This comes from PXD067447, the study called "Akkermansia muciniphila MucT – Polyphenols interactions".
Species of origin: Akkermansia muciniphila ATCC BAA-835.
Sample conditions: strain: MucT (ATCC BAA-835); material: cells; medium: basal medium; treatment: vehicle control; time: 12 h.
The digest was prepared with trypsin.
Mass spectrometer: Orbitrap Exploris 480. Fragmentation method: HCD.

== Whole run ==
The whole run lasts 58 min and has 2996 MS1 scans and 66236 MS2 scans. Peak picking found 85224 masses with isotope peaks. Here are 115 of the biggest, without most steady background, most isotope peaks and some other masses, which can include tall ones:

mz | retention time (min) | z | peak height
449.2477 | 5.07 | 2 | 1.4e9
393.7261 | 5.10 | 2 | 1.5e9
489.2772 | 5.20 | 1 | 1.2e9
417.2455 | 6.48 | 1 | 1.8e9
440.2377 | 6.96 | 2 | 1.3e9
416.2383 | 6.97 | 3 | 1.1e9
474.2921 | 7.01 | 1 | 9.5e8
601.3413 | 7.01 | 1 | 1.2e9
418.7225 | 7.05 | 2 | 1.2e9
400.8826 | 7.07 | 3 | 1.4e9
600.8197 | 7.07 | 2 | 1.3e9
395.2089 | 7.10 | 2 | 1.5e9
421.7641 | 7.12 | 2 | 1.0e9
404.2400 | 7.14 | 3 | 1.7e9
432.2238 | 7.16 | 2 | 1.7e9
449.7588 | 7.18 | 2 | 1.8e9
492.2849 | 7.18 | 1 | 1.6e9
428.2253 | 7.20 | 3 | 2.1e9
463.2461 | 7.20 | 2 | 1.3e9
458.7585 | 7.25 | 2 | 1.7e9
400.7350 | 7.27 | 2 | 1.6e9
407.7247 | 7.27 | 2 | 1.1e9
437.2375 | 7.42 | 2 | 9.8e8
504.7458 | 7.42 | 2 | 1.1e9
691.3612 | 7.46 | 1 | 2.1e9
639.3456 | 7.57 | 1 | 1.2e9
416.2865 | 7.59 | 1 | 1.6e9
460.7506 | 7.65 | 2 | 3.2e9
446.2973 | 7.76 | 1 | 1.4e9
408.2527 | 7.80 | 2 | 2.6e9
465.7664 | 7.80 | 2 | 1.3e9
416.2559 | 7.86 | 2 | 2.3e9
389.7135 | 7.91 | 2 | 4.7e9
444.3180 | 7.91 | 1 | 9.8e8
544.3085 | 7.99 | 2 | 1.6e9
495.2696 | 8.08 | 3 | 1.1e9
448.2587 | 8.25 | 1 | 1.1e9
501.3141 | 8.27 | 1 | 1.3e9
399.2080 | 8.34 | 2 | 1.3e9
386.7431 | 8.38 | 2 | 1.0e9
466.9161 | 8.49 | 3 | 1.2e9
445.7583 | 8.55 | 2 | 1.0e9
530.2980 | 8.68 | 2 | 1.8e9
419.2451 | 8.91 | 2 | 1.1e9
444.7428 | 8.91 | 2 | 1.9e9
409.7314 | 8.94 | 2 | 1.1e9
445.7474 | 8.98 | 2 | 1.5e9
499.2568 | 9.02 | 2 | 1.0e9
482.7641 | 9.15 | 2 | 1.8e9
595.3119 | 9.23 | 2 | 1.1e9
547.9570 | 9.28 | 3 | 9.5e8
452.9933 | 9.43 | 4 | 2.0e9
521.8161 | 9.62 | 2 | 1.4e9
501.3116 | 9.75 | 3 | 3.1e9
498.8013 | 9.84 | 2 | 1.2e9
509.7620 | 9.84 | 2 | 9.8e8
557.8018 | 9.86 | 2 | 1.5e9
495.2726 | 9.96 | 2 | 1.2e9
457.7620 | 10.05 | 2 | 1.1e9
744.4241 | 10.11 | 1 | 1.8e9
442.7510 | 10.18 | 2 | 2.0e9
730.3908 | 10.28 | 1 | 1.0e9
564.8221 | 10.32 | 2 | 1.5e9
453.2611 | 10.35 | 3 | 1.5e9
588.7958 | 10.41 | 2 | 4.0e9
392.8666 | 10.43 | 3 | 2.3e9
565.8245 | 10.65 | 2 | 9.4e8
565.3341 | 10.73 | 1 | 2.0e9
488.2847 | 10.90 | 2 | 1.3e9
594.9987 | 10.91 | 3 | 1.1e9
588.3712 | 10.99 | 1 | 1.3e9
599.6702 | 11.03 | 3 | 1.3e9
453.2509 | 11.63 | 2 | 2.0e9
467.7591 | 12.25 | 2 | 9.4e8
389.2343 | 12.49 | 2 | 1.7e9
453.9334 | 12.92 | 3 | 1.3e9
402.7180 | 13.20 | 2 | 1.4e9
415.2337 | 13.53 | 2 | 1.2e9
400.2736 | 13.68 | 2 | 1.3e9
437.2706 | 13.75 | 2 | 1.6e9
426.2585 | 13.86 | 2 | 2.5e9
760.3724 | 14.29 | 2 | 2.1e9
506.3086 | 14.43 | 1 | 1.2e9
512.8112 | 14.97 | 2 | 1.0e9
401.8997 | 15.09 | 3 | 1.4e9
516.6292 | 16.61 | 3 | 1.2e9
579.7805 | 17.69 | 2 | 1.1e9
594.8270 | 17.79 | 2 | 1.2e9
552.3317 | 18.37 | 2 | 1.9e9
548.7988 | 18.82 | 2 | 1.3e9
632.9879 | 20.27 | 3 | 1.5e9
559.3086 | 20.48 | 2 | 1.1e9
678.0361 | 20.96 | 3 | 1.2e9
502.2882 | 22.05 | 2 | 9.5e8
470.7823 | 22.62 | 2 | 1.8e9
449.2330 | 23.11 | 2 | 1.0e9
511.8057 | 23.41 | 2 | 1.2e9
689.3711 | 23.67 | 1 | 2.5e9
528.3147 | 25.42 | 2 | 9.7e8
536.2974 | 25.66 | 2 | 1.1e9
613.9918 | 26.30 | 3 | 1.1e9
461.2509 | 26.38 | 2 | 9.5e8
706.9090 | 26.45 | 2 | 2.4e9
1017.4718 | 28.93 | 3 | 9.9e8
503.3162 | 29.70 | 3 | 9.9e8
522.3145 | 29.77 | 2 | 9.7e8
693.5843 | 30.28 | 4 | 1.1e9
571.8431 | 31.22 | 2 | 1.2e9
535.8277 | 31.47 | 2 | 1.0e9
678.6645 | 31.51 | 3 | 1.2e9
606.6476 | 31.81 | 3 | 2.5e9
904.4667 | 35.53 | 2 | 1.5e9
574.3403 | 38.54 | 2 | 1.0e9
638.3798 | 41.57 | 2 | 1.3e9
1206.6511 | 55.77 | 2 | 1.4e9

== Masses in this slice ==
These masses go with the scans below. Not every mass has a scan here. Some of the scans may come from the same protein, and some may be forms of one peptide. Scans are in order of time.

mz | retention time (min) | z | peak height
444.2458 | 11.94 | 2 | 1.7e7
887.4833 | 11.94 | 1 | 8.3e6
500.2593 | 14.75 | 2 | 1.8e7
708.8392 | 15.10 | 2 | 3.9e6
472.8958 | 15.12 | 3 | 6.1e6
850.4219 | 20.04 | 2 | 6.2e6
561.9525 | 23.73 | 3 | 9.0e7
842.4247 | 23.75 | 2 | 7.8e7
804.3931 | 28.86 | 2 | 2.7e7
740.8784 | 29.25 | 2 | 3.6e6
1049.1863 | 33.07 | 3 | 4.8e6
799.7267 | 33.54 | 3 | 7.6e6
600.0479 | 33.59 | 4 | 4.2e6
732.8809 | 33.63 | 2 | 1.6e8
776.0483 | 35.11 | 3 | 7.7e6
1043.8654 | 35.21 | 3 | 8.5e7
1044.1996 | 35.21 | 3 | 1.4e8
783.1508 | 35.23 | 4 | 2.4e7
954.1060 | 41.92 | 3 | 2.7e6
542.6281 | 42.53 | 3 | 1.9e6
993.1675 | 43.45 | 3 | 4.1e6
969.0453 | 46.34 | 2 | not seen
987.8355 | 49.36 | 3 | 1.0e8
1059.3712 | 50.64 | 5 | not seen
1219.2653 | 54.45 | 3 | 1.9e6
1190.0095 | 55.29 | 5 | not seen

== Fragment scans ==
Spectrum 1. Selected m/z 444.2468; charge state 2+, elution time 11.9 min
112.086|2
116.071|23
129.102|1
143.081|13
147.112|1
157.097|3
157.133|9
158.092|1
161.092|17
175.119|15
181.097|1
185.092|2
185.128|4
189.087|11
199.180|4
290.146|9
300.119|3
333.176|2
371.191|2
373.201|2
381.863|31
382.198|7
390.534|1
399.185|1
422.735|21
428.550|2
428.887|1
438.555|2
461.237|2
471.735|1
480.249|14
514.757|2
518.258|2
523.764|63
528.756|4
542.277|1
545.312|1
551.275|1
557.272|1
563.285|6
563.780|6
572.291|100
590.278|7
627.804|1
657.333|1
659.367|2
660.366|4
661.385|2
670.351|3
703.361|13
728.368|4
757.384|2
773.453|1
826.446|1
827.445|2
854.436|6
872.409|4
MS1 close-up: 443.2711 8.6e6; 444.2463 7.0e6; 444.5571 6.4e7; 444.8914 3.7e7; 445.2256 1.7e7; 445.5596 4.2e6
ID: ALIEQADK
Estimated confidence: 0.90
From: Malonyl CoA-acyl carrier protein transacylase (Amuc_1507, B2UL55)
Peak labels: 129.102 y1-18, 147.112 y1, 157.133 a2, 185.128 b2, 333.176 y3, 461.237 y4, 590.278 y5, 703.361 y6

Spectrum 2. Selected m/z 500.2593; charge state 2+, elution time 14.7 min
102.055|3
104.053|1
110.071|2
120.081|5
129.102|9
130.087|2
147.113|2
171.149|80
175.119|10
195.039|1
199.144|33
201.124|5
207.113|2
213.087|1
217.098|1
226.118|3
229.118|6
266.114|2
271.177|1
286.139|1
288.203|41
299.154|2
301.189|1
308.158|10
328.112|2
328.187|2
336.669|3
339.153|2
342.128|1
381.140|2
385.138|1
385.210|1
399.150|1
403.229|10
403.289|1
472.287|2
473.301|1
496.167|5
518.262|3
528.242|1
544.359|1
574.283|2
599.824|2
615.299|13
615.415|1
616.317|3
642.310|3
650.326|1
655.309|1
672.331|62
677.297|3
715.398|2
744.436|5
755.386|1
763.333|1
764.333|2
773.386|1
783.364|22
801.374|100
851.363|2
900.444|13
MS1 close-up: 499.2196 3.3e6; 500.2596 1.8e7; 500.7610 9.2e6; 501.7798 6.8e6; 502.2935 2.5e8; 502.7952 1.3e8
ID: VVEGPDDIR
Estimated confidence: 0.99
From: Malonyl CoA-acyl carrier protein transacylase (Amuc_1507, B2UL55)
Peak labels: 102.055 imm. E, 171.149 a2, 175.119 y1, 199.144 b2, 201.124 int(VE-28), 213.087 int(PD), 229.118 int(VE), 271.177 y2-17, 286.139 int(VEG), 288.203 y2, 299.154 y5-18^2, 308.158 y5^2, 328.112 int(PDD), 328.187 b3, 336.669 y6^2, 385.138 int(GPDD), 385.210 b4, 399.150 int(EGPD), 403.229 y3, 518.262 y4, 655.309 y6-17, 672.331 y6, 783.364 y7-18, 801.374 y7, 900.444 y8

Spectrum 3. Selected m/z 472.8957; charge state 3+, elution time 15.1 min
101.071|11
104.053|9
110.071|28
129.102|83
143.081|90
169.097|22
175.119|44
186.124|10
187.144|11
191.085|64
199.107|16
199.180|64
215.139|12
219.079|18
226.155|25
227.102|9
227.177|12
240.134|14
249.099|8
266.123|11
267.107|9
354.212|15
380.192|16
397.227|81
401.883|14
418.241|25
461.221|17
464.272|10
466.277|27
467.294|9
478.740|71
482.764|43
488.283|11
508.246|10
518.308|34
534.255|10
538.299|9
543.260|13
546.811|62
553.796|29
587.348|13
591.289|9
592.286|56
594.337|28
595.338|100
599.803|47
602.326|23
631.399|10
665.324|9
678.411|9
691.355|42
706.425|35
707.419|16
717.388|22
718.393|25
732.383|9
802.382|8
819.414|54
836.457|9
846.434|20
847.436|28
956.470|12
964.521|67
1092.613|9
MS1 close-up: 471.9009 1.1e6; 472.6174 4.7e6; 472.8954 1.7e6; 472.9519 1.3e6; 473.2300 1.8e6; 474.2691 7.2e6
ID: SMLEHQVC[Propionamide]GSVR
Estimated confidence: 0.90
From: Malonyl CoA-acyl carrier protein transacylase (Amuc_1507, B2UL55)
Peak labels: 101.071 imm. Q, 104.053 imm. M, 110.071 imm. H, 175.119 y1, 191.085 a2, 219.079 b2, 380.192 int(LEH), 418.241 y4, 478.740 y8^2, 534.255 y9-18^2, 543.260 y9^2, 591.289 y10-17^2, 592.286 y5, 599.803 y10^2, 665.324 y11^2, 691.355 y6, 802.382 y7-17, 819.414 y7, 956.470 y8

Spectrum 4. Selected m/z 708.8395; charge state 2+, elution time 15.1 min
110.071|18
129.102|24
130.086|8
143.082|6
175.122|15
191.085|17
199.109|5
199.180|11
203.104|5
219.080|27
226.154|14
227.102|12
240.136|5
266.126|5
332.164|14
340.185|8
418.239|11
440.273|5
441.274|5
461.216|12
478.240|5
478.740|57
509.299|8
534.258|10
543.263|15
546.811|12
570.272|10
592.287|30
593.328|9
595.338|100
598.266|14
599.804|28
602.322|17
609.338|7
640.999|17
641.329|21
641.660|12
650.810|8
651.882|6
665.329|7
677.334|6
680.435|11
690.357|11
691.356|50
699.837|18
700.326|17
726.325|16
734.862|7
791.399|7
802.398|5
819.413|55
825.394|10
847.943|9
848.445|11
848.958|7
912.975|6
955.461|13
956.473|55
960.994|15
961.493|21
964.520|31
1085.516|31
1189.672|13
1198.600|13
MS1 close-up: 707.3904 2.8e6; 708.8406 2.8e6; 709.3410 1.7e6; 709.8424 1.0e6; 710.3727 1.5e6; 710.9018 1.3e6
The same neutral mass as scan 3, in a different charge state and at about the same time. The peaks in common include scan 3's y5, y6, y7, y8, y8^2, y9^2, y10^2 and y11^2.
ID: SMLEHQVC[Propionamide]GSVR
Estimated confidence: 0.90
From: Malonyl CoA-acyl carrier protein transacylase (Amuc_1507, B2UL55)
Peak labels: 110.071 imm. H, 191.085 a2, 219.080 b2, 266.126 int(HQ), 332.164 b3, 418.239 y4, 478.740 y8^2, 534.258 y9-18^2, 543.263 y9^2, 570.272 a5, 592.287 y5, 598.266 b5, 599.804 y10^2, 665.329 y11^2, 691.356 y6, 699.837 parent-18^2, 700.326 parent-17^2, 726.325 b6, 819.413 y7, 825.394 b7, 956.473 y8, 1085.516 y9, 1198.600 y10

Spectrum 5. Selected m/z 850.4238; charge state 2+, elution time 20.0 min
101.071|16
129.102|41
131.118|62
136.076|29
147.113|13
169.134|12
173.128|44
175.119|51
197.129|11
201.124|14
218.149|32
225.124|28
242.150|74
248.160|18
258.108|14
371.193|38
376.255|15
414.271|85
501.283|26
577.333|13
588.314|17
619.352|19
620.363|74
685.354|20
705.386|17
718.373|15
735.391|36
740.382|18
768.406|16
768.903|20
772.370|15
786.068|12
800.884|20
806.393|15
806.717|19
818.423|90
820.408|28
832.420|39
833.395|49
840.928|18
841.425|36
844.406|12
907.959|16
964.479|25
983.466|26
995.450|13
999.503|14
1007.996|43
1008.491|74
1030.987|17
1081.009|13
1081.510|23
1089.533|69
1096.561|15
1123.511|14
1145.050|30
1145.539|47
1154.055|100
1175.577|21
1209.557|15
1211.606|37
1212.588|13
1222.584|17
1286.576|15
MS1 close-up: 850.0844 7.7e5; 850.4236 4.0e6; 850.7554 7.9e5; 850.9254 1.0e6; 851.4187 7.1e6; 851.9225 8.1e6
ID: VGM[Oxidation]GKDLYDQYPVAK
Estimated confidence: 0.99
From: Malonyl CoA-acyl carrier protein transacylase (Amuc_1507, B2UL55)
Peak labels: 101.071 imm. Q, 129.102 a2, 136.076 imm. Y, 147.113 y1, 201.124 y2-17, 218.149 y2, 414.271 y4, 577.333 y5, 705.386 y6, 772.370 y13^2, 800.884 y14^2, 818.423 parent-64^2, 820.408 y7, 841.425 parent-18^2, 983.466 y8, 995.450 b9, 1096.561 y9, 1123.511 b10, 1211.606 y10, 1286.576 b11

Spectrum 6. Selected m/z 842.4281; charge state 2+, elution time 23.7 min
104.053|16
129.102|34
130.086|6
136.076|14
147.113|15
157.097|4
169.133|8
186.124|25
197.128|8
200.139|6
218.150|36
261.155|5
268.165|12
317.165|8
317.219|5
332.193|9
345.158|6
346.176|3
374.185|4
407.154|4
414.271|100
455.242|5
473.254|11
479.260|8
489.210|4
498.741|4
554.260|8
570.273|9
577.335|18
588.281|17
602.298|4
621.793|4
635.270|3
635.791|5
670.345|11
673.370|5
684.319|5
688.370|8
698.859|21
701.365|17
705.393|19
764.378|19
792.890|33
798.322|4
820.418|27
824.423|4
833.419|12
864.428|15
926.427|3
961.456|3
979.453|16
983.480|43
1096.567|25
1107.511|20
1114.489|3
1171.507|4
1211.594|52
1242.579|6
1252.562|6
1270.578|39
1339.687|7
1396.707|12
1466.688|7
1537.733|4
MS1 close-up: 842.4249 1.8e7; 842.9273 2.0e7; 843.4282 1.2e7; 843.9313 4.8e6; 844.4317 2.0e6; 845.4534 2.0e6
Against scan 5, this peptide measures about 15.99 Da lighter. The peaks in common include that scan's y2, y4, y5, y6, y7, y8, y9 and y10. Moved by the same mass, divided by the ion's charge: scan 5's b9 to 979.453, b10 to 1107.511, b11 to 1270.578, y13^2 to 764.378, y14^2 to 792.890.
ID: VGMGKDLYDQYPVAK
Estimated confidence: 0.99
From: Malonyl CoA-acyl carrier protein transacylase (Amuc_1507, B2UL55)
Peak labels: 104.053 imm. M, 129.102 a2, 130.086 y1-17, 136.076 imm. Y, 147.113 y1, 157.097 b2, 169.133 int(PV-28), 186.124 int(GK), 197.128 int(PV), 200.139 y2-18, 218.150 y2, 268.165 int(PVA), 317.165 a4, 317.219 y3, 345.158 b4, 374.185 int(GMGK), 407.154 int(YDQ), 414.271 y4, 455.242 b5-18, 473.254 b5, 554.260 b10^2, 570.273 b6-18, 577.335 y5, 588.281 b6, 635.791 b11^2, 670.345 y11^2, 673.370 a7, 684.319 b12^2, 688.370 y6-17, 698.859 y12^2, 701.365 b7, 705.393 y6, 764.378 y13^2, 792.890 y14^2, 820.418 y7, 833.419 parent-18^2, 864.428 b8, 979.453 b9, 983.480 y8, 1096.567 y9, 1107.511 b10, 1211.594 y10, 1242.579 a11, 1252.562 b11-18, 1270.578 b11, 1339.687 y11, 1396.707 y12, 1466.688 b13, 1537.733 b14

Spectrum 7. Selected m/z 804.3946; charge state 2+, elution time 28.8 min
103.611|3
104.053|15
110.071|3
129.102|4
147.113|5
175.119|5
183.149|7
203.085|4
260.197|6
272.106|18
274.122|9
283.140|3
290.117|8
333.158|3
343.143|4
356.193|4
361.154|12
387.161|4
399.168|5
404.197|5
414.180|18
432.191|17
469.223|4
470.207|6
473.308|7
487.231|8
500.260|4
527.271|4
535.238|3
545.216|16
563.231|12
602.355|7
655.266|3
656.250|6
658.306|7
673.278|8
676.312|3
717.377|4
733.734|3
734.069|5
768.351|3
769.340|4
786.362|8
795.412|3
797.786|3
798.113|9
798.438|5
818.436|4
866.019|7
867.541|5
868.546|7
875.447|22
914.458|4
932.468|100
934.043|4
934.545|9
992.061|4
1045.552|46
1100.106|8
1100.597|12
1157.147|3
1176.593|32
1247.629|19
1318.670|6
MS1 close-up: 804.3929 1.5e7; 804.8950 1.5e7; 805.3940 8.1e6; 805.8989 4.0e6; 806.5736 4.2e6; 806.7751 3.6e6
ID: GTMAAMIGGTDENVIK
Estimated confidence: 0.99
From: Malonyl CoA-acyl carrier protein transacylase (Amuc_1507, B2UL55)
Peak labels: 104.053 imm. M, 129.102 y1-18, 147.113 y1, 203.085 int(MA), 260.197 y2, 272.106 b3-18, 274.122 int(MAA), 290.117 b3, 333.158 a4, 343.143 b4-18, 361.154 b4, 404.197 a5, 414.180 b5-18, 432.191 b5, 473.308 y4, 535.238 a6, 545.216 b6-18, 563.231 b6, 602.355 y5, 658.306 b7-18, 676.312 b7, 717.377 y6, 875.447 y8, 914.458 y9-18, 932.468 y9, 1045.552 y10, 1176.593 y11, 1247.629 y12, 1318.670 y13

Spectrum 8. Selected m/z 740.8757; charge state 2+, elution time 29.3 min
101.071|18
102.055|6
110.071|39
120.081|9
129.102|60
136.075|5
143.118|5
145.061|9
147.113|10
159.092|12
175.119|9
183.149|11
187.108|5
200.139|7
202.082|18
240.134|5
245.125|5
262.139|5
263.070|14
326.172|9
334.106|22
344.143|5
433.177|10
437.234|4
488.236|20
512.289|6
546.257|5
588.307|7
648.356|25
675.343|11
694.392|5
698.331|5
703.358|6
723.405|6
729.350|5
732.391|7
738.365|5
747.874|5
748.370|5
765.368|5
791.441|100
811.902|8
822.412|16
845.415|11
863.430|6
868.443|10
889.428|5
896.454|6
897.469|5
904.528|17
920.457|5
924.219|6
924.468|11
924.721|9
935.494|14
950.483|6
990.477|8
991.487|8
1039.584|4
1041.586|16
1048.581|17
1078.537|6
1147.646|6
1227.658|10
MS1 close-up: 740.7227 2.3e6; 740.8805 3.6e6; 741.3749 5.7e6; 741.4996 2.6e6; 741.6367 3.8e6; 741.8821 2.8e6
ID: M[Oxidation]DAVLLFSGQGAQK
Estimated confidence: 0.99
From: Malonyl CoA-acyl carrier protein transacylase (Amuc_1507, B2UL55)
Peak labels: 101.071 imm. Q, 120.081 imm. F, 129.102 y1-18, 147.113 y1, 263.070 b2, 334.106 b3, 433.177 b4, 546.257 b5, 588.307 y6, 675.343 y7, 822.412 y8, 935.494 y9, 1048.581 y10, 1147.646 y11

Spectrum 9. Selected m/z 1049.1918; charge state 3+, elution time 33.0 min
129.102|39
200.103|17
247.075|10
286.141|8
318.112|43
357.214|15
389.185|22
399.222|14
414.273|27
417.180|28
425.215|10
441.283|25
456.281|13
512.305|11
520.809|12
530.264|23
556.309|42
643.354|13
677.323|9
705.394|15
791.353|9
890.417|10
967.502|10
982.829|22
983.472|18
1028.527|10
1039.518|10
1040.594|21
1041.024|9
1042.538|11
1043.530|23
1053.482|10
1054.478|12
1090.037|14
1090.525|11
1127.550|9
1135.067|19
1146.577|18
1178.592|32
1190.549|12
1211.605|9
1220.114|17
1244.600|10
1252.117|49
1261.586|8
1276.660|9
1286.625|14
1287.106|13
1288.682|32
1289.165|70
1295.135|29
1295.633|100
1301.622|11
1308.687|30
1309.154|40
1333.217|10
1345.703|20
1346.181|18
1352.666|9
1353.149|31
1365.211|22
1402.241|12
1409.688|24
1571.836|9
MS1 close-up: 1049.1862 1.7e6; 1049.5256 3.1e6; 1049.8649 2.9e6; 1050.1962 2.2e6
Relative to scan 5, the neutral mass is about 1445.72 Da heavier. Recurring here: that scan's y4, y6, y8 and y10.
ID: MDAVLLFSGQGAQKVGM[Oxidation]GKDLYDQYPVAK
Estimated confidence: 0.90
From: Malonyl CoA-acyl carrier protein transacylase (Amuc_1507, B2UL55)
Peak labels: 129.102 y1-18, 247.075 b2, 286.141 int(DAV), 318.112 b3, 357.214 int(KDL), 389.185 a4, 399.222 int(DAVL), 414.273 y4, 417.180 b4, 530.264 b5, 643.354 b6, 705.394 y6, 983.472 y8, 1042.538 y19^2, 1043.530 parent-17^3, 1135.067 y21^2, 1178.592 y22^2, 1211.605 y10, 1220.114 y23-64^2, 1252.117 y23^2, 1301.622 b13-17, 1365.211 y25^2

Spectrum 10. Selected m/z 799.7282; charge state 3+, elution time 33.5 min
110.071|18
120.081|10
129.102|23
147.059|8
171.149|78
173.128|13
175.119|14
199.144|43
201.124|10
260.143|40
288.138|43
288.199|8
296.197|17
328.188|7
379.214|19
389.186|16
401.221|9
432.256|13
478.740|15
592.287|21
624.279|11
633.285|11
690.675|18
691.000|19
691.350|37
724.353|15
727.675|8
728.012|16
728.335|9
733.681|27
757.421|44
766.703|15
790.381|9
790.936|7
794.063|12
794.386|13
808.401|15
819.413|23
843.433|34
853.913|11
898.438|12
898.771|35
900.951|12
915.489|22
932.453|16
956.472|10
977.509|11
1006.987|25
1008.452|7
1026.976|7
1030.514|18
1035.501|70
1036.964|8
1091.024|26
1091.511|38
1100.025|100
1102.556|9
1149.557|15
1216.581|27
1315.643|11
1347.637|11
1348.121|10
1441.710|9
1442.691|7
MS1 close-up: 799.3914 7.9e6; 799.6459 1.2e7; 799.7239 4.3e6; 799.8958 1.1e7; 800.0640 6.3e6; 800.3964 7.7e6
Against scan 3, this peptide measures about 980.50 Da heavier. Recurring here: scan 3's y1, y5, y6, y7, y8 and y8^2.
ID: VVEGPDDIRSMLEHQVC[Propionamide]GSVR
Estimated confidence: 0.65
From: Malonyl CoA-acyl carrier protein transacylase (Amuc_1507, B2UL55), if the peptide is right
Peak labels: 110.071 imm. H, 171.149 a2, 175.119 y1, 199.144 b2, 288.138 y5-17^2, 328.188 b3, 401.221 y4-17, 478.740 y8^2, 592.287 y5, 691.350 y6, 733.681 y19^3, 766.703 y20^3, 794.063 parent-17^3, 819.413 y7, 843.433 y14^2, 853.913 b15^2, 900.951 y15^2, 956.472 y8, 1006.987 y17^2, 1026.976 y18-17^2, 1035.501 y18^2, 1091.024 y19-18^2, 1091.511 y19-17^2, 1100.025 y19^2, 1149.557 y20^2, 1441.710 b13

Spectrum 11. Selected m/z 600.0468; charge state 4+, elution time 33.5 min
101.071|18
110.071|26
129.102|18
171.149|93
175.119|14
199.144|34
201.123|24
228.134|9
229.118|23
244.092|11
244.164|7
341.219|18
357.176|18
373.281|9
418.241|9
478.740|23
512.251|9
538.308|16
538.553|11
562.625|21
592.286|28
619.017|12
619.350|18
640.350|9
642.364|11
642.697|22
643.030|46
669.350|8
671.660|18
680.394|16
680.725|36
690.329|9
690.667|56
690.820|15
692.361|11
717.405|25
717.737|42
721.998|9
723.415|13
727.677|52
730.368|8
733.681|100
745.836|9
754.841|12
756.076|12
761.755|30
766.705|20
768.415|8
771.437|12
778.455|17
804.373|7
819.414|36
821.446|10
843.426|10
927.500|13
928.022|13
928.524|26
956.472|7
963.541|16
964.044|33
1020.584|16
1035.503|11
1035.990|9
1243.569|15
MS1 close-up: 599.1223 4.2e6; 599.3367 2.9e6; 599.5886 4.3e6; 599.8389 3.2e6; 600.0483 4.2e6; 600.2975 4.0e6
Relative to scan 3, the neutral mass is about 980.49 Da heavier. Shared peaks include that scan's y1, y4, y5, y7, y8 and y8^2.
ID: VVEGPDDIRSMLEHQVC[Propionamide]GSVR
Estimated confidence: 0.90
From: Malonyl CoA-acyl carrier protein transacylase (Amuc_1507, B2UL55)
Peak labels: 101.071 imm. Q, 110.071 imm. H, 171.149 a2, 175.119 y1, 199.144 b2, 418.241 y4, 478.740 y8^2, 562.625 y14^3, 592.286 y5, 671.660 y17^3, 690.667 y18^3, 733.681 y19^3, 766.705 y20^3, 819.414 y7, 843.426 y14^2, 956.472 y8, 1035.503 y18^2

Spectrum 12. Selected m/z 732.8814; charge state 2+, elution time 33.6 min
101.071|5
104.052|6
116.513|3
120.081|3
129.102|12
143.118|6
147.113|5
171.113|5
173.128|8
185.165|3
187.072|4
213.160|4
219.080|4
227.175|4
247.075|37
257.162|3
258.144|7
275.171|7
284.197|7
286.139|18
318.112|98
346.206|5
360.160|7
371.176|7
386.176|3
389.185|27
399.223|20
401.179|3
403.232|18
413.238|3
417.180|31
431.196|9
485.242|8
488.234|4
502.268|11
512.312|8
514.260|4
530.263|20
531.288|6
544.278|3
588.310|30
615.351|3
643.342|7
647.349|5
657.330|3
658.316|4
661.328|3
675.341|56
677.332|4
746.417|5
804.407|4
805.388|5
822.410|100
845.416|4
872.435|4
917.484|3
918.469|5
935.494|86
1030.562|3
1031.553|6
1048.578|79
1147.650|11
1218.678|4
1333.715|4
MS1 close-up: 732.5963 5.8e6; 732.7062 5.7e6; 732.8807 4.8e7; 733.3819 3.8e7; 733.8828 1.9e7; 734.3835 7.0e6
Relative to scan 8, this peptide measures about 15.99 Da lighter. Shared peaks include scan 8's y1, y6, y7, y8, y9, y10 and y11. Moved by the same mass: that scan's b2 to 247.075, b3 to 318.112, b4 to 417.180, b5 to 530.263.
ID: MDAVLLFSGQGAQK
Estimated confidence: 0.99
From: Malonyl CoA-acyl carrier protein transacylase (Amuc_1507, B2UL55)
Peak labels: 101.071 imm. Q, 104.052 imm. M, 120.081 imm. F, 129.102 y1-18, 143.118 int(AV-28), 147.113 y1, 171.113 int(AV), 185.165 int(VL-28), 187.072 int(DA), 213.160 int(VL), 219.080 a2, 227.175 int(LL), 247.075 b2, 257.162 y2-18, 258.144 y2-17, 275.171 y2, 284.197 int(AVL), 286.139 int(DAV), 318.112 b3, 346.206 y3, 389.185 a4, 399.223 int(DAVL), 403.232 y4, 417.180 b4, 502.268 a5, 514.260 y5-17, 530.263 b5, 531.288 y5, 588.310 y6, 615.351 a6, 643.342 b6, 657.330 y7-18, 658.316 y7-17, 675.341 y7, 805.388 y8-17, 822.410 y8, 917.484 y9-18, 918.469 y9-17, 935.494 y9, 1030.562 y10-18, 1031.553 y10-17, 1048.578 y10, 1147.650 y11, 1218.678 y12, 1333.715 y13

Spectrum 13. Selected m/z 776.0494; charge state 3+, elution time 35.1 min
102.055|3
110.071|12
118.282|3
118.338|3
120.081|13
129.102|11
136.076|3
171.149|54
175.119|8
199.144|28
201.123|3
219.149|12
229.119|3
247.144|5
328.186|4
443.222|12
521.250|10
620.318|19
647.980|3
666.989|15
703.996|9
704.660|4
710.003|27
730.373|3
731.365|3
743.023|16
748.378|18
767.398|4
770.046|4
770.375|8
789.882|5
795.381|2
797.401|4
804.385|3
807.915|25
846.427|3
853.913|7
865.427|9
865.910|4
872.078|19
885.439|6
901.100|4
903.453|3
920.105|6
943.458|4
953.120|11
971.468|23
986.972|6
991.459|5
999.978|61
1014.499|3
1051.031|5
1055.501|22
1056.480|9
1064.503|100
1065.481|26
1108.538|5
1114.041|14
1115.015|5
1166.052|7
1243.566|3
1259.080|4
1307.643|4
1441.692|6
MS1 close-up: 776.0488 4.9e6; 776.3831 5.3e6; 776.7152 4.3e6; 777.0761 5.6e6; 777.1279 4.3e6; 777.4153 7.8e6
Compared with scan 11, the neutral mass is about 71.03 Da lighter. Shared peaks include that scan's b2 and y1. Moved by the same mass, divided by the ion's charge: that scan's y5 to 521.250, y7 to 748.378, y8 to 885.439, y8^2 to 443.222, y14^2 to 807.915.
ID: VVEGPDDIRSMLEHQVCGSVR
Estimated confidence: 0.99
From: Malonyl CoA-acyl carrier protein transacylase (Amuc_1507, B2UL55)
Peak labels: 102.055 imm. E, 110.071 imm. H, 171.149 a2, 175.119 y1, 199.144 b2, 201.123 int(VE-28), 229.119 int(VE), 328.186 b3, 443.222 y8^2, 521.250 y5, 620.318 y6, 666.989 y18^3, 710.003 y19^3, 730.373 y7-18, 743.023 y20^3, 748.378 y7, 770.046 parent-18^3, 770.375 parent-17^3, 789.882 b14^2, 807.915 y14^2, 853.913 b15^2, 865.427 y15^2, 885.439 y8, 903.453 b16^2, 971.468 y17^2, 991.459 y18-17^2, 999.978 y18^2, 1055.501 y19-18^2, 1064.503 y19^2, 1114.041 y20^2, 1441.692 b13

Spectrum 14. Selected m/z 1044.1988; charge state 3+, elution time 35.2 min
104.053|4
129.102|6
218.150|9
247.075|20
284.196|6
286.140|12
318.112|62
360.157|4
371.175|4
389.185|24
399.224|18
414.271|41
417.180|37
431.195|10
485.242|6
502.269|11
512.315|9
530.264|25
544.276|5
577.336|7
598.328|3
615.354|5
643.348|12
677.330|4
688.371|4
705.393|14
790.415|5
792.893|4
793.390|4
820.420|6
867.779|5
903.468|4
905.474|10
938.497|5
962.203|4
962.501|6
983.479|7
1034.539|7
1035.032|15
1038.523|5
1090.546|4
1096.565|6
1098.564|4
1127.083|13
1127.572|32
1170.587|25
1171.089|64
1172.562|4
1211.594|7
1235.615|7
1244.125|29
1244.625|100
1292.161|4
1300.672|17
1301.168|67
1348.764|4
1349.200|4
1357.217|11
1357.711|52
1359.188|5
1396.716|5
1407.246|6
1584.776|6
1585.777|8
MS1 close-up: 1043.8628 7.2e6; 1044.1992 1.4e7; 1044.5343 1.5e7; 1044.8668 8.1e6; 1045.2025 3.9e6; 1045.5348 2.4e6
ID: MDAVLLFSGQGAQKVGMGKDLYDQYPVAK as its M+1 isotope
Estimated confidence: 0.90
From: Malonyl CoA-acyl carrier protein transacylase (Amuc_1507, B2UL55)
Peak labels: 104.053 imm. M, 129.102 y1-18, 218.150 y2, 247.075 b2, 284.196 int(AVL), 286.140 int(DAV), 318.112 b3, 389.185 a4, 399.224 int(DAVL), 414.271 y4, 417.180 b4, 502.269 a5, 530.264 b5, 577.336 y5, 615.354 a6, 643.348 b6, 688.371 y6-17, 705.393 y6, 790.415 b7, 792.893 y14^2, 793.390 y14^2 isotope, 820.420 y7, 983.479 y8, 1034.539 y19^2, 1035.032 y19^2 isotope, 1096.565 y9, 1098.564 y20^2, 1127.083 y21^2, 1170.587 y22^2, 1171.089 y22^2 isotope, 1211.594 y10, 1235.615 y23-17^2, 1244.125 y23^2, 1244.625 y23^2 isotope, 1292.161 y24-17^2, 1300.672 y24^2, 1301.168 y24^2 isotope, 1357.217 y25^2, 1357.711 y25^2 isotope, 1396.716 y12, 1584.776 y14, 1585.777 y14 isotope

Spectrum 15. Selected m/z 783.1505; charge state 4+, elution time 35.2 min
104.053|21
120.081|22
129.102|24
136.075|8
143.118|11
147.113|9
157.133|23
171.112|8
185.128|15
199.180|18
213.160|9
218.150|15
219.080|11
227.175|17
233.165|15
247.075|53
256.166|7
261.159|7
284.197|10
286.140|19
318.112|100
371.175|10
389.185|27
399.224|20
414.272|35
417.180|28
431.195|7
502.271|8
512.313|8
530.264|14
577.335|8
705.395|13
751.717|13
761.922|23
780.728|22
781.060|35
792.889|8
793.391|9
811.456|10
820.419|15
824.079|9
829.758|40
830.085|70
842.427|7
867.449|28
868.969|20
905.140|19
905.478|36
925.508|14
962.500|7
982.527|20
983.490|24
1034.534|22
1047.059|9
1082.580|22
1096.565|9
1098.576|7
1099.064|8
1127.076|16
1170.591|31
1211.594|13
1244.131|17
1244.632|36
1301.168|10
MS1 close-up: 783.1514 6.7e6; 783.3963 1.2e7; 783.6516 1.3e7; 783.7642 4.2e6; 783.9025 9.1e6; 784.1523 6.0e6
Relative to scan 9, this peptide measures about 15.98 Da lighter. Shared peaks include that scan's b2, b3, b4, b5, y4, y6, y8 and y10. Shifted by that mass, divided by the ion's charge: scan 9's y19^2 to 1034.534, y21^2 to 1127.076, y22^2 to 1170.591, y23^2 to 1244.131.
ID: MDAVLLFSGQGAQKVGMGKDLYDQYPVAK
Estimated confidence: 0.99
From: Malonyl CoA-acyl carrier protein transacylase (Amuc_1507, B2UL55)
Peak labels: 104.053 imm. M, 120.081 imm. F, 129.102 y1-18, 136.075 imm. Y, 143.118 int(AV-28), 147.113 y1, 171.112 int(AV), 199.180 int(LL-28), 213.160 int(VL), 218.150 y2, 219.080 a2, 227.175 int(LL), 233.165 int(LF-28), 247.075 b2, 261.159 int(LF), 284.197 int(AVL), 286.140 int(DAV), 318.112 b3, 389.185 a4, 399.224 int(DAVL), 414.272 y4, 417.180 b4, 502.271 a5, 530.264 b5, 577.335 y5, 705.395 y6, 751.717 y21^3, 780.728 y22^3, 781.060 y22^3 isotope, 792.889 y14^2, 793.391 y14^2 isotope, 820.419 y7, 829.758 y23^3, 830.085 y23^3 isotope, 842.427 y15^2, 867.449 b17^2, 905.140 y25^3, 905.478 y25^3 isotope, 983.490 y8, 1034.534 y19^2, 1096.565 y9, 1098.576 y20^2, 1127.076 y21^2, 1170.591 y22^2, 1211.594 y10, 1244.131 y23^2, 1244.632 y23^2 isotope

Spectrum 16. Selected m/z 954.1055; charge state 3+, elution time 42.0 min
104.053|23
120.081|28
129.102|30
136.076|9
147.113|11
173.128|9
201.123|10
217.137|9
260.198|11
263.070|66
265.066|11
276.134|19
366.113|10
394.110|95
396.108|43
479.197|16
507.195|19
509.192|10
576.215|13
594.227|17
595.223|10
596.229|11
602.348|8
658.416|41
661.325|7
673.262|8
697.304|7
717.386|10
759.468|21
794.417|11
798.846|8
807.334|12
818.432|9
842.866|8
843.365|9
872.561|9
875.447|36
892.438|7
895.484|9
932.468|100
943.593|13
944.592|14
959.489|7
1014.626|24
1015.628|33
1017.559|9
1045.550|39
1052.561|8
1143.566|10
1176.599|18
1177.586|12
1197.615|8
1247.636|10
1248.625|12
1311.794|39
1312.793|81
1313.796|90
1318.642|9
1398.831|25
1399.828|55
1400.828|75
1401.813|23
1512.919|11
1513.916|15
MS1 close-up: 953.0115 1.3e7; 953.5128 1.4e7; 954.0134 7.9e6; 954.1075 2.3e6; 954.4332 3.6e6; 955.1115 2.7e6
Against scan 7, this peptide measures about 1252.52 Da heavier. The peaks in common include that scan's y5, y6, y8, y9, y10, y11, y12 and y13.
ID: GAFMEEACNATKGTMAAMIGGTDENVIK
Estimated confidence: 0.90
From: Malonyl CoA-acyl carrier protein transacylase (Amuc_1507, B2UL55)
Peak labels: 104.053 imm. M, 120.081 imm. F, 129.102 y1-18, 147.113 y1, 260.198 y2, 276.134 b3, 479.197 int(AFME), 602.348 y5, 697.304 b14-18^2, 717.386 y6, 807.334 b16^2, 818.432 y7, 842.866 b17^2, 843.365 b17^2 isotope, 875.447 y8, 932.468 y9, 1045.550 y10, 1176.599 y11, 1247.636 y12, 1318.642 y13

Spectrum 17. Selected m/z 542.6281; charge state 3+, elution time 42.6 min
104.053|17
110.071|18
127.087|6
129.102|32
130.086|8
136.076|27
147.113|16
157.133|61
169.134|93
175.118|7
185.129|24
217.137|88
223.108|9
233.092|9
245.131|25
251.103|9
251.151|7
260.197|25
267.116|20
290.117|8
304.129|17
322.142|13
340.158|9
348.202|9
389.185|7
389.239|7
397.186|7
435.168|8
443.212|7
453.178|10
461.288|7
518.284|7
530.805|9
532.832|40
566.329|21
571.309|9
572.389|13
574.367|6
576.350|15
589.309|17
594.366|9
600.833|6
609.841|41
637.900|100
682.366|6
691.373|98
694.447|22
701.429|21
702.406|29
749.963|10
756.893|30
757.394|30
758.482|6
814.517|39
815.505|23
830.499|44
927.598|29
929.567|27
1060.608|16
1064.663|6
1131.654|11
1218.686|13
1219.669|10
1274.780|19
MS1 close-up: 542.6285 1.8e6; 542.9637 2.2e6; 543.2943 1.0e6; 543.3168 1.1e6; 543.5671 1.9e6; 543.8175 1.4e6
ID: LMYSAMVKLAEELK
Estimated confidence: 0.99
From: Malonyl CoA-acyl carrier protein transacylase (Amuc_1507, B2UL55)
Peak labels: 104.053 imm. M, 129.102 y1-18, 130.086 y1-17, 136.076 imm. Y, 147.113 y1, 217.137 a2, 223.108 int(YS-28), 233.092 int(YS-18), 245.131 b2, 251.103 int(YS), 260.197 y2, 290.117 int(SAM), 304.129 int(YSA-18), 322.142 int(YSA), 389.185 int(SAMV), 389.239 y3, 443.212 int(LAEE), 453.178 int(MYSA), 518.284 y4, 530.805 y9^2, 566.329 y10^2, 571.309 y5-18, 600.833 y11-18^2, 609.841 y11^2, 682.366 y12-18^2, 691.373 y12^2, 702.406 y6, 756.893 y13^2, 757.394 y13^2 isotope, 830.499 y7, 929.567 y8, 1060.608 y9, 1131.654 y10, 1218.686 y11
Likely co-fragmented peptide: ALSDGPNQIPLHLLEGVLKR/4 at m/z 543.32, with 175.118 y1, 185.129 b2, 572.389 y5, 701.429 y6, 814.517 y7, 927.598 y8, 1064.663 y9

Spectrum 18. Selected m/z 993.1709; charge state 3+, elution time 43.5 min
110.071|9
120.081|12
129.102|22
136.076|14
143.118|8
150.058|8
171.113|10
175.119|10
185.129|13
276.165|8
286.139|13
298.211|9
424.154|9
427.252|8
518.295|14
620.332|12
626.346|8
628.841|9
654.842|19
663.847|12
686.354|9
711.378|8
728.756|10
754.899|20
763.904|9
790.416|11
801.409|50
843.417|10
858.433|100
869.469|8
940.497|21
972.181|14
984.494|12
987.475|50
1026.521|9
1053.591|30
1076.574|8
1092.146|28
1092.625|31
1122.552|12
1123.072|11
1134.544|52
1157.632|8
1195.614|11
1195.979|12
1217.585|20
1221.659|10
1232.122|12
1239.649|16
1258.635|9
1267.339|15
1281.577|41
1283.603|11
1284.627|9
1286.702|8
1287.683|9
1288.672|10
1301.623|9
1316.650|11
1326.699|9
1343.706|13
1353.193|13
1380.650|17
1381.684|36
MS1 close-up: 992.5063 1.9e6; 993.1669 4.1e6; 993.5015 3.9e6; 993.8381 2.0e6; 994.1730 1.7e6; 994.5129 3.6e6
ID: ALIEQADKALGESLSAVM[Oxidation]FEGPGEELTR
Estimated confidence: 0.99
From: Malonyl CoA-acyl carrier protein transacylase (Amuc_1507, B2UL55)
Peak labels: 120.081 imm. F, 143.118 int(LG-28), 171.113 int(LG), 175.119 y1, 185.129 b2, 276.165 y2, 298.211 b3, 424.154 int(M[Oxidation]FE), 427.252 b4, 518.295 y4, 620.332 b12^2, 626.346 b6, 654.842 b13-18^2, 663.847 b13^2, 686.354 y6-18, 711.378 b14-18^2, 754.899 b15-18^2, 763.904 b15^2, 790.416 b16-18^2, 801.409 y7, 858.433 y8, 869.469 b8, 940.497 b9, 987.475 y9, 1053.591 b10, 1134.544 y10, 1217.585 y11-64, 1221.659 b12-18, 1239.649 b12, 1281.577 y11, 1316.650 y12-64, 1326.699 b13, 1380.650 y12

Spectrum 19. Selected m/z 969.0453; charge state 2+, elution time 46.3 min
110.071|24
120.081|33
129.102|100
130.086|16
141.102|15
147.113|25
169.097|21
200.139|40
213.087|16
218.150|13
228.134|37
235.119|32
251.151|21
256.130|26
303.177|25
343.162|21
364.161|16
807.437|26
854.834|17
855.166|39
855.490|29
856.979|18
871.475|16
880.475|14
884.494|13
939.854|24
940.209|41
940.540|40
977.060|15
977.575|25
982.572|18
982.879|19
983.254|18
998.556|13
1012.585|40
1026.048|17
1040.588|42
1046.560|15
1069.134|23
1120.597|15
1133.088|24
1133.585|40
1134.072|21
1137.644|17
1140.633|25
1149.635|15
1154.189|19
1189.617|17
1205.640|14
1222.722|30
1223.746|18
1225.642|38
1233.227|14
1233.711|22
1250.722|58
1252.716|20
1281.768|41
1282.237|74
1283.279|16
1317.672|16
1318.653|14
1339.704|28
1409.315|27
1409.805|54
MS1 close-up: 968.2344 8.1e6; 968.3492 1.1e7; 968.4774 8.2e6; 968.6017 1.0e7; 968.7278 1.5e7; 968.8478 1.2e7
ID: no peptide assigned

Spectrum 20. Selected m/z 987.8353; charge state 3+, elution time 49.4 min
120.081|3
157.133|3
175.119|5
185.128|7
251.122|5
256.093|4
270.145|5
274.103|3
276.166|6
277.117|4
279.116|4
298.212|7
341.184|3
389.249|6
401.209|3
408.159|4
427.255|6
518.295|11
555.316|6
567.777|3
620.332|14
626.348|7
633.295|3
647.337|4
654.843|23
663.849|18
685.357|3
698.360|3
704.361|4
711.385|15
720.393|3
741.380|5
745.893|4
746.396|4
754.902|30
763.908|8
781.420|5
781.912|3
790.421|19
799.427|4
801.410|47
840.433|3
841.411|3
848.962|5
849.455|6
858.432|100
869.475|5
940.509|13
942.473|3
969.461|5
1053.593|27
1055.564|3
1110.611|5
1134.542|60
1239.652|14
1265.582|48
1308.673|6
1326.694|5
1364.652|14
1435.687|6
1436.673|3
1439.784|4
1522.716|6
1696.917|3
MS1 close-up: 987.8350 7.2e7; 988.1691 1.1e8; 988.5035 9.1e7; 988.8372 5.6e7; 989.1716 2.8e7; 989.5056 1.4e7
Against scan 18, the neutral mass is about 16.01 Da lighter. Recurring here: that scan's b13^2, b15^2, y1, y2, y4, y7, y8 and y10. Moved by the same mass: that scan's y11 to 1265.582, y12 to 1364.652.
ID: ALIEQADKALGESLSAVMFEGPGEELTR
Estimated confidence: 0.99
From: Malonyl CoA-acyl carrier protein transacylase (Amuc_1507, B2UL55)
Peak labels: 120.081 imm. F, 157.133 a2, 175.119 y1, 185.128 b2, 251.122 int(MF-28), 256.093 int(GES-18), 274.103 int(GES), 276.166 y2, 277.117 int(FE), 279.116 int(MF), 298.212 b3, 389.249 y3, 401.209 y7^2, 408.159 int(MFE), 427.255 b4, 518.295 y4, 555.316 b5, 567.777 y10^2, 620.332 b12^2, 626.348 b6, 633.295 y11^2, 647.337 y5, 654.843 b13-18^2, 663.849 b13^2, 704.361 y6, 711.385 b14-18^2, 720.393 b14^2, 741.380 b7, 754.902 b15-18^2, 763.908 b15^2, 790.421 b16-18^2, 799.427 b16^2, 801.410 y7, 841.411 y8-17, 848.962 b17^2, 858.432 y8, 869.475 b8, 940.509 b9, 969.461 y9-18, 1053.593 b10, 1110.611 b11, 1134.542 y10, 1239.652 b12, 1265.582 y11, 1308.673 b13-18, 1326.694 b13, 1364.652 y12, 1435.687 y13, 1439.784 b14, 1522.716 y14, 1696.917 b17

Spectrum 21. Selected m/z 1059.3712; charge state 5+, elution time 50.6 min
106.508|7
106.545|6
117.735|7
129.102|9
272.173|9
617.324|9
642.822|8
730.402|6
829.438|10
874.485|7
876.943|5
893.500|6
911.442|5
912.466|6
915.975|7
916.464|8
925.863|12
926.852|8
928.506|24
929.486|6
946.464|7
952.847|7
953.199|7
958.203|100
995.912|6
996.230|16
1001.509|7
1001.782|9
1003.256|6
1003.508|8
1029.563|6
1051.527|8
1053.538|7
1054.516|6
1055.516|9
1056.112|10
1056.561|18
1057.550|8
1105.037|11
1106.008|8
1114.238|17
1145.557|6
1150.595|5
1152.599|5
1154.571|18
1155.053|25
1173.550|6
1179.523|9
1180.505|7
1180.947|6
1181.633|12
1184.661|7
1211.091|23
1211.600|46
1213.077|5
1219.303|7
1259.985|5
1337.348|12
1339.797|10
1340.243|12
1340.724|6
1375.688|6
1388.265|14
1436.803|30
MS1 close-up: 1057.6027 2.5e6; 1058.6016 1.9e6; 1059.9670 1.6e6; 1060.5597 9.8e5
ID: unassigned

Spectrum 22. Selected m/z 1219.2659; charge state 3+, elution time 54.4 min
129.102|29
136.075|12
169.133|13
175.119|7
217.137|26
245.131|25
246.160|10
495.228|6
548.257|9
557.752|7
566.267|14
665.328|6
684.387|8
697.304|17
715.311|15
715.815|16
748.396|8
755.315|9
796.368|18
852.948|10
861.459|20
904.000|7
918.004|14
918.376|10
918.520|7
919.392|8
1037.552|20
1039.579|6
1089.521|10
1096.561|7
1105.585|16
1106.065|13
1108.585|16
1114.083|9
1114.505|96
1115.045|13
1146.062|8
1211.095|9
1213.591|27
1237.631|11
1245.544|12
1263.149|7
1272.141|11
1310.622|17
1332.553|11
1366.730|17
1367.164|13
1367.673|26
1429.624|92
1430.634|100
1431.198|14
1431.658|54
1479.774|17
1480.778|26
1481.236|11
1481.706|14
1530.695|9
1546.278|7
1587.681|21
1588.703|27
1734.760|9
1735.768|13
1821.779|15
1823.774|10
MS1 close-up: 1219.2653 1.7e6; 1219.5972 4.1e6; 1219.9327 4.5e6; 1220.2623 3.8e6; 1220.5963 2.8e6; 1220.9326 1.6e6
ID: LMYSAMVKLAEELKNISFGTPSMPVYCNYEAR
Estimated confidence: 0.99
From: Malonyl CoA-acyl carrier protein transacylase (Amuc_1507, B2UL55)
Peak labels: 136.075 imm. Y, 175.119 y1, 217.137 a2, 245.131 b2, 246.160 y2, 495.228 b4, 548.257 b5-18, 557.752 y9^2, 566.267 b5, 697.304 b6, 715.311 y12^2, 715.815 y12^2 isotope, 755.315 y6, 796.368 b7, 852.948 b15-17^2, 861.459 b15^2, 918.004 b16^2, 918.376 y7, 1037.552 b9, 1105.585 b20-17^2, 1108.585 b10, 1114.083 b20^2, 1114.505 y9, 1213.591 parent-17^3, 1237.631 b11, 1245.544 y10, 1263.149 b23-17^2, 1332.553 y11, 1429.624 y12, 1430.634 y12 isotope, 1479.774 b13, 1480.778 b13 isotope, 1530.695 y13, 1587.681 y14, 1734.760 y15, 1735.768 y15 isotope, 1821.779 y16

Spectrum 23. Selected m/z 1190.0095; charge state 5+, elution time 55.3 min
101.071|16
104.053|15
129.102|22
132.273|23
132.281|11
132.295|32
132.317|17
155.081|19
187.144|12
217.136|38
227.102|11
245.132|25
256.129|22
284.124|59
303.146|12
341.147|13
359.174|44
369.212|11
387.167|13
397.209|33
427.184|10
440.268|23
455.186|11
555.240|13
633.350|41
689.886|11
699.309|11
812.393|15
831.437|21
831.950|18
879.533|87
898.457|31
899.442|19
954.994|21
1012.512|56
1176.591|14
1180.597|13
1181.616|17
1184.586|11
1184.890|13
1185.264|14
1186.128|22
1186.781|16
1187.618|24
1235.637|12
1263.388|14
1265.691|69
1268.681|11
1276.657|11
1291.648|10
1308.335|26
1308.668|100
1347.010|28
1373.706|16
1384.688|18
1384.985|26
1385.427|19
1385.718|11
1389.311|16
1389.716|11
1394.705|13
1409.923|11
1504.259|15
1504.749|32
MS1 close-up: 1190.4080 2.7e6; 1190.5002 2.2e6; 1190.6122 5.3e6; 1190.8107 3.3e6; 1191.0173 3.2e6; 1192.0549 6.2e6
ID: unknown

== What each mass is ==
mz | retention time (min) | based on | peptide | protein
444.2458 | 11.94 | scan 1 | ALIEQADK | Malonyl CoA-acyl carrier protein transacylase (B2UL55)
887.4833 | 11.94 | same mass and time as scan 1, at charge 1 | ALIEQADK | Malonyl CoA-acyl carrier protein transacylase (B2UL55)
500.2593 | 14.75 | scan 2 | VVEGPDDIR | Malonyl CoA-acyl carrier protein transacylase (B2UL55)
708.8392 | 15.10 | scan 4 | SMLEHQVC[Propionamide]GSVR | Malonyl CoA-acyl carrier protein transacylase (B2UL55)
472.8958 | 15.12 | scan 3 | SMLEHQVC[Propionamide]GSVR | Malonyl CoA-acyl carrier protein transacylase (B2UL55)
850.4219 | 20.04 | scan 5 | VGM[Oxidation]GKDLYDQYPVAK | Malonyl CoA-acyl carrier protein transacylase (B2UL55)
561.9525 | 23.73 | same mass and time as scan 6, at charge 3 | VGMGKDLYDQYPVAK | Malonyl CoA-acyl carrier protein transacylase (B2UL55)
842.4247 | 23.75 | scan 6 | VGMGKDLYDQYPVAK | Malonyl CoA-acyl carrier protein transacylase (B2UL55)
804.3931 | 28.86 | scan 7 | GTMAAMIGGTDENVIK | Malonyl CoA-acyl carrier protein transacylase (B2UL55)
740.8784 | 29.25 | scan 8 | M[Oxidation]DAVLLFSGQGAQK | Malonyl CoA-acyl carrier protein transacylase (B2UL55)
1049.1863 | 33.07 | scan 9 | MDAVLLFSGQGAQKVGM[Oxidation]GKDLYDQYPVAK | Malonyl CoA-acyl carrier protein transacylase (B2UL55)
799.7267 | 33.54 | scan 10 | VVEGPDDIRSMLEHQVC[Propionamide]GSVR (uncertain) | Malonyl CoA-acyl carrier protein transacylase (B2UL55), if the peptide is right
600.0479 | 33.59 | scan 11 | VVEGPDDIRSMLEHQVC[Propionamide]GSVR | Malonyl CoA-acyl carrier protein transacylase (B2UL55)
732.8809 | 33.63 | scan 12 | MDAVLLFSGQGAQK | Malonyl CoA-acyl carrier protein transacylase (B2UL55)
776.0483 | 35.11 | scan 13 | VVEGPDDIRSMLEHQVCGSVR | Malonyl CoA-acyl carrier protein transacylase (B2UL55)
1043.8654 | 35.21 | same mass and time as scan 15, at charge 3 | MDAVLLFSGQGAQKVGMGKDLYDQYPVAK | Malonyl CoA-acyl carrier protein transacylase (B2UL55)
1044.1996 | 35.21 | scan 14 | MDAVLLFSGQGAQKVGMGKDLYDQYPVAK as its M+1 isotope | Malonyl CoA-acyl carrier protein transacylase (B2UL55)
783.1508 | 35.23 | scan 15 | MDAVLLFSGQGAQKVGMGKDLYDQYPVAK | Malonyl CoA-acyl carrier protein transacylase (B2UL55)
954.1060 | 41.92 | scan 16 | GAFMEEACNATKGTMAAMIGGTDENVIK | Malonyl CoA-acyl carrier protein transacylase (B2UL55)
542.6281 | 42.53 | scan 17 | LMYSAMVKLAEELK | Malonyl CoA-acyl carrier protein transacylase (B2UL55)
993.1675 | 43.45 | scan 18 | ALIEQADKALGESLSAVM[Oxidation]FEGPGEELTR | Malonyl CoA-acyl carrier protein transacylase (B2UL55)
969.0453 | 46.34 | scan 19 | unknown | -
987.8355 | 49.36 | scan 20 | ALIEQADKALGESLSAVMFEGPGEELTR | Malonyl CoA-acyl carrier protein transacylase (B2UL55)
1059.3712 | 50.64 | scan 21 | unknown | -
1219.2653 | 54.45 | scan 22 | LMYSAMVKLAEELKNISFGTPSMPVYCNYEAR | Malonyl CoA-acyl carrier protein transacylase (B2UL55)
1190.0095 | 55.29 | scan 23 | unknown | -

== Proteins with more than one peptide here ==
- Scans 1, 2, 3, 4, 5, 6, 7, 8, 9, 11, 12, 13, 14, 15, 16, 17, 18, 20 and 22: 12 peptides of Malonyl CoA-acyl carrier protein transacylase (Amuc_1507, B2UL55). These scans cover residues 1-57, 118-145 and 200-252 of its 308 residues. Scan 10 may belong here too.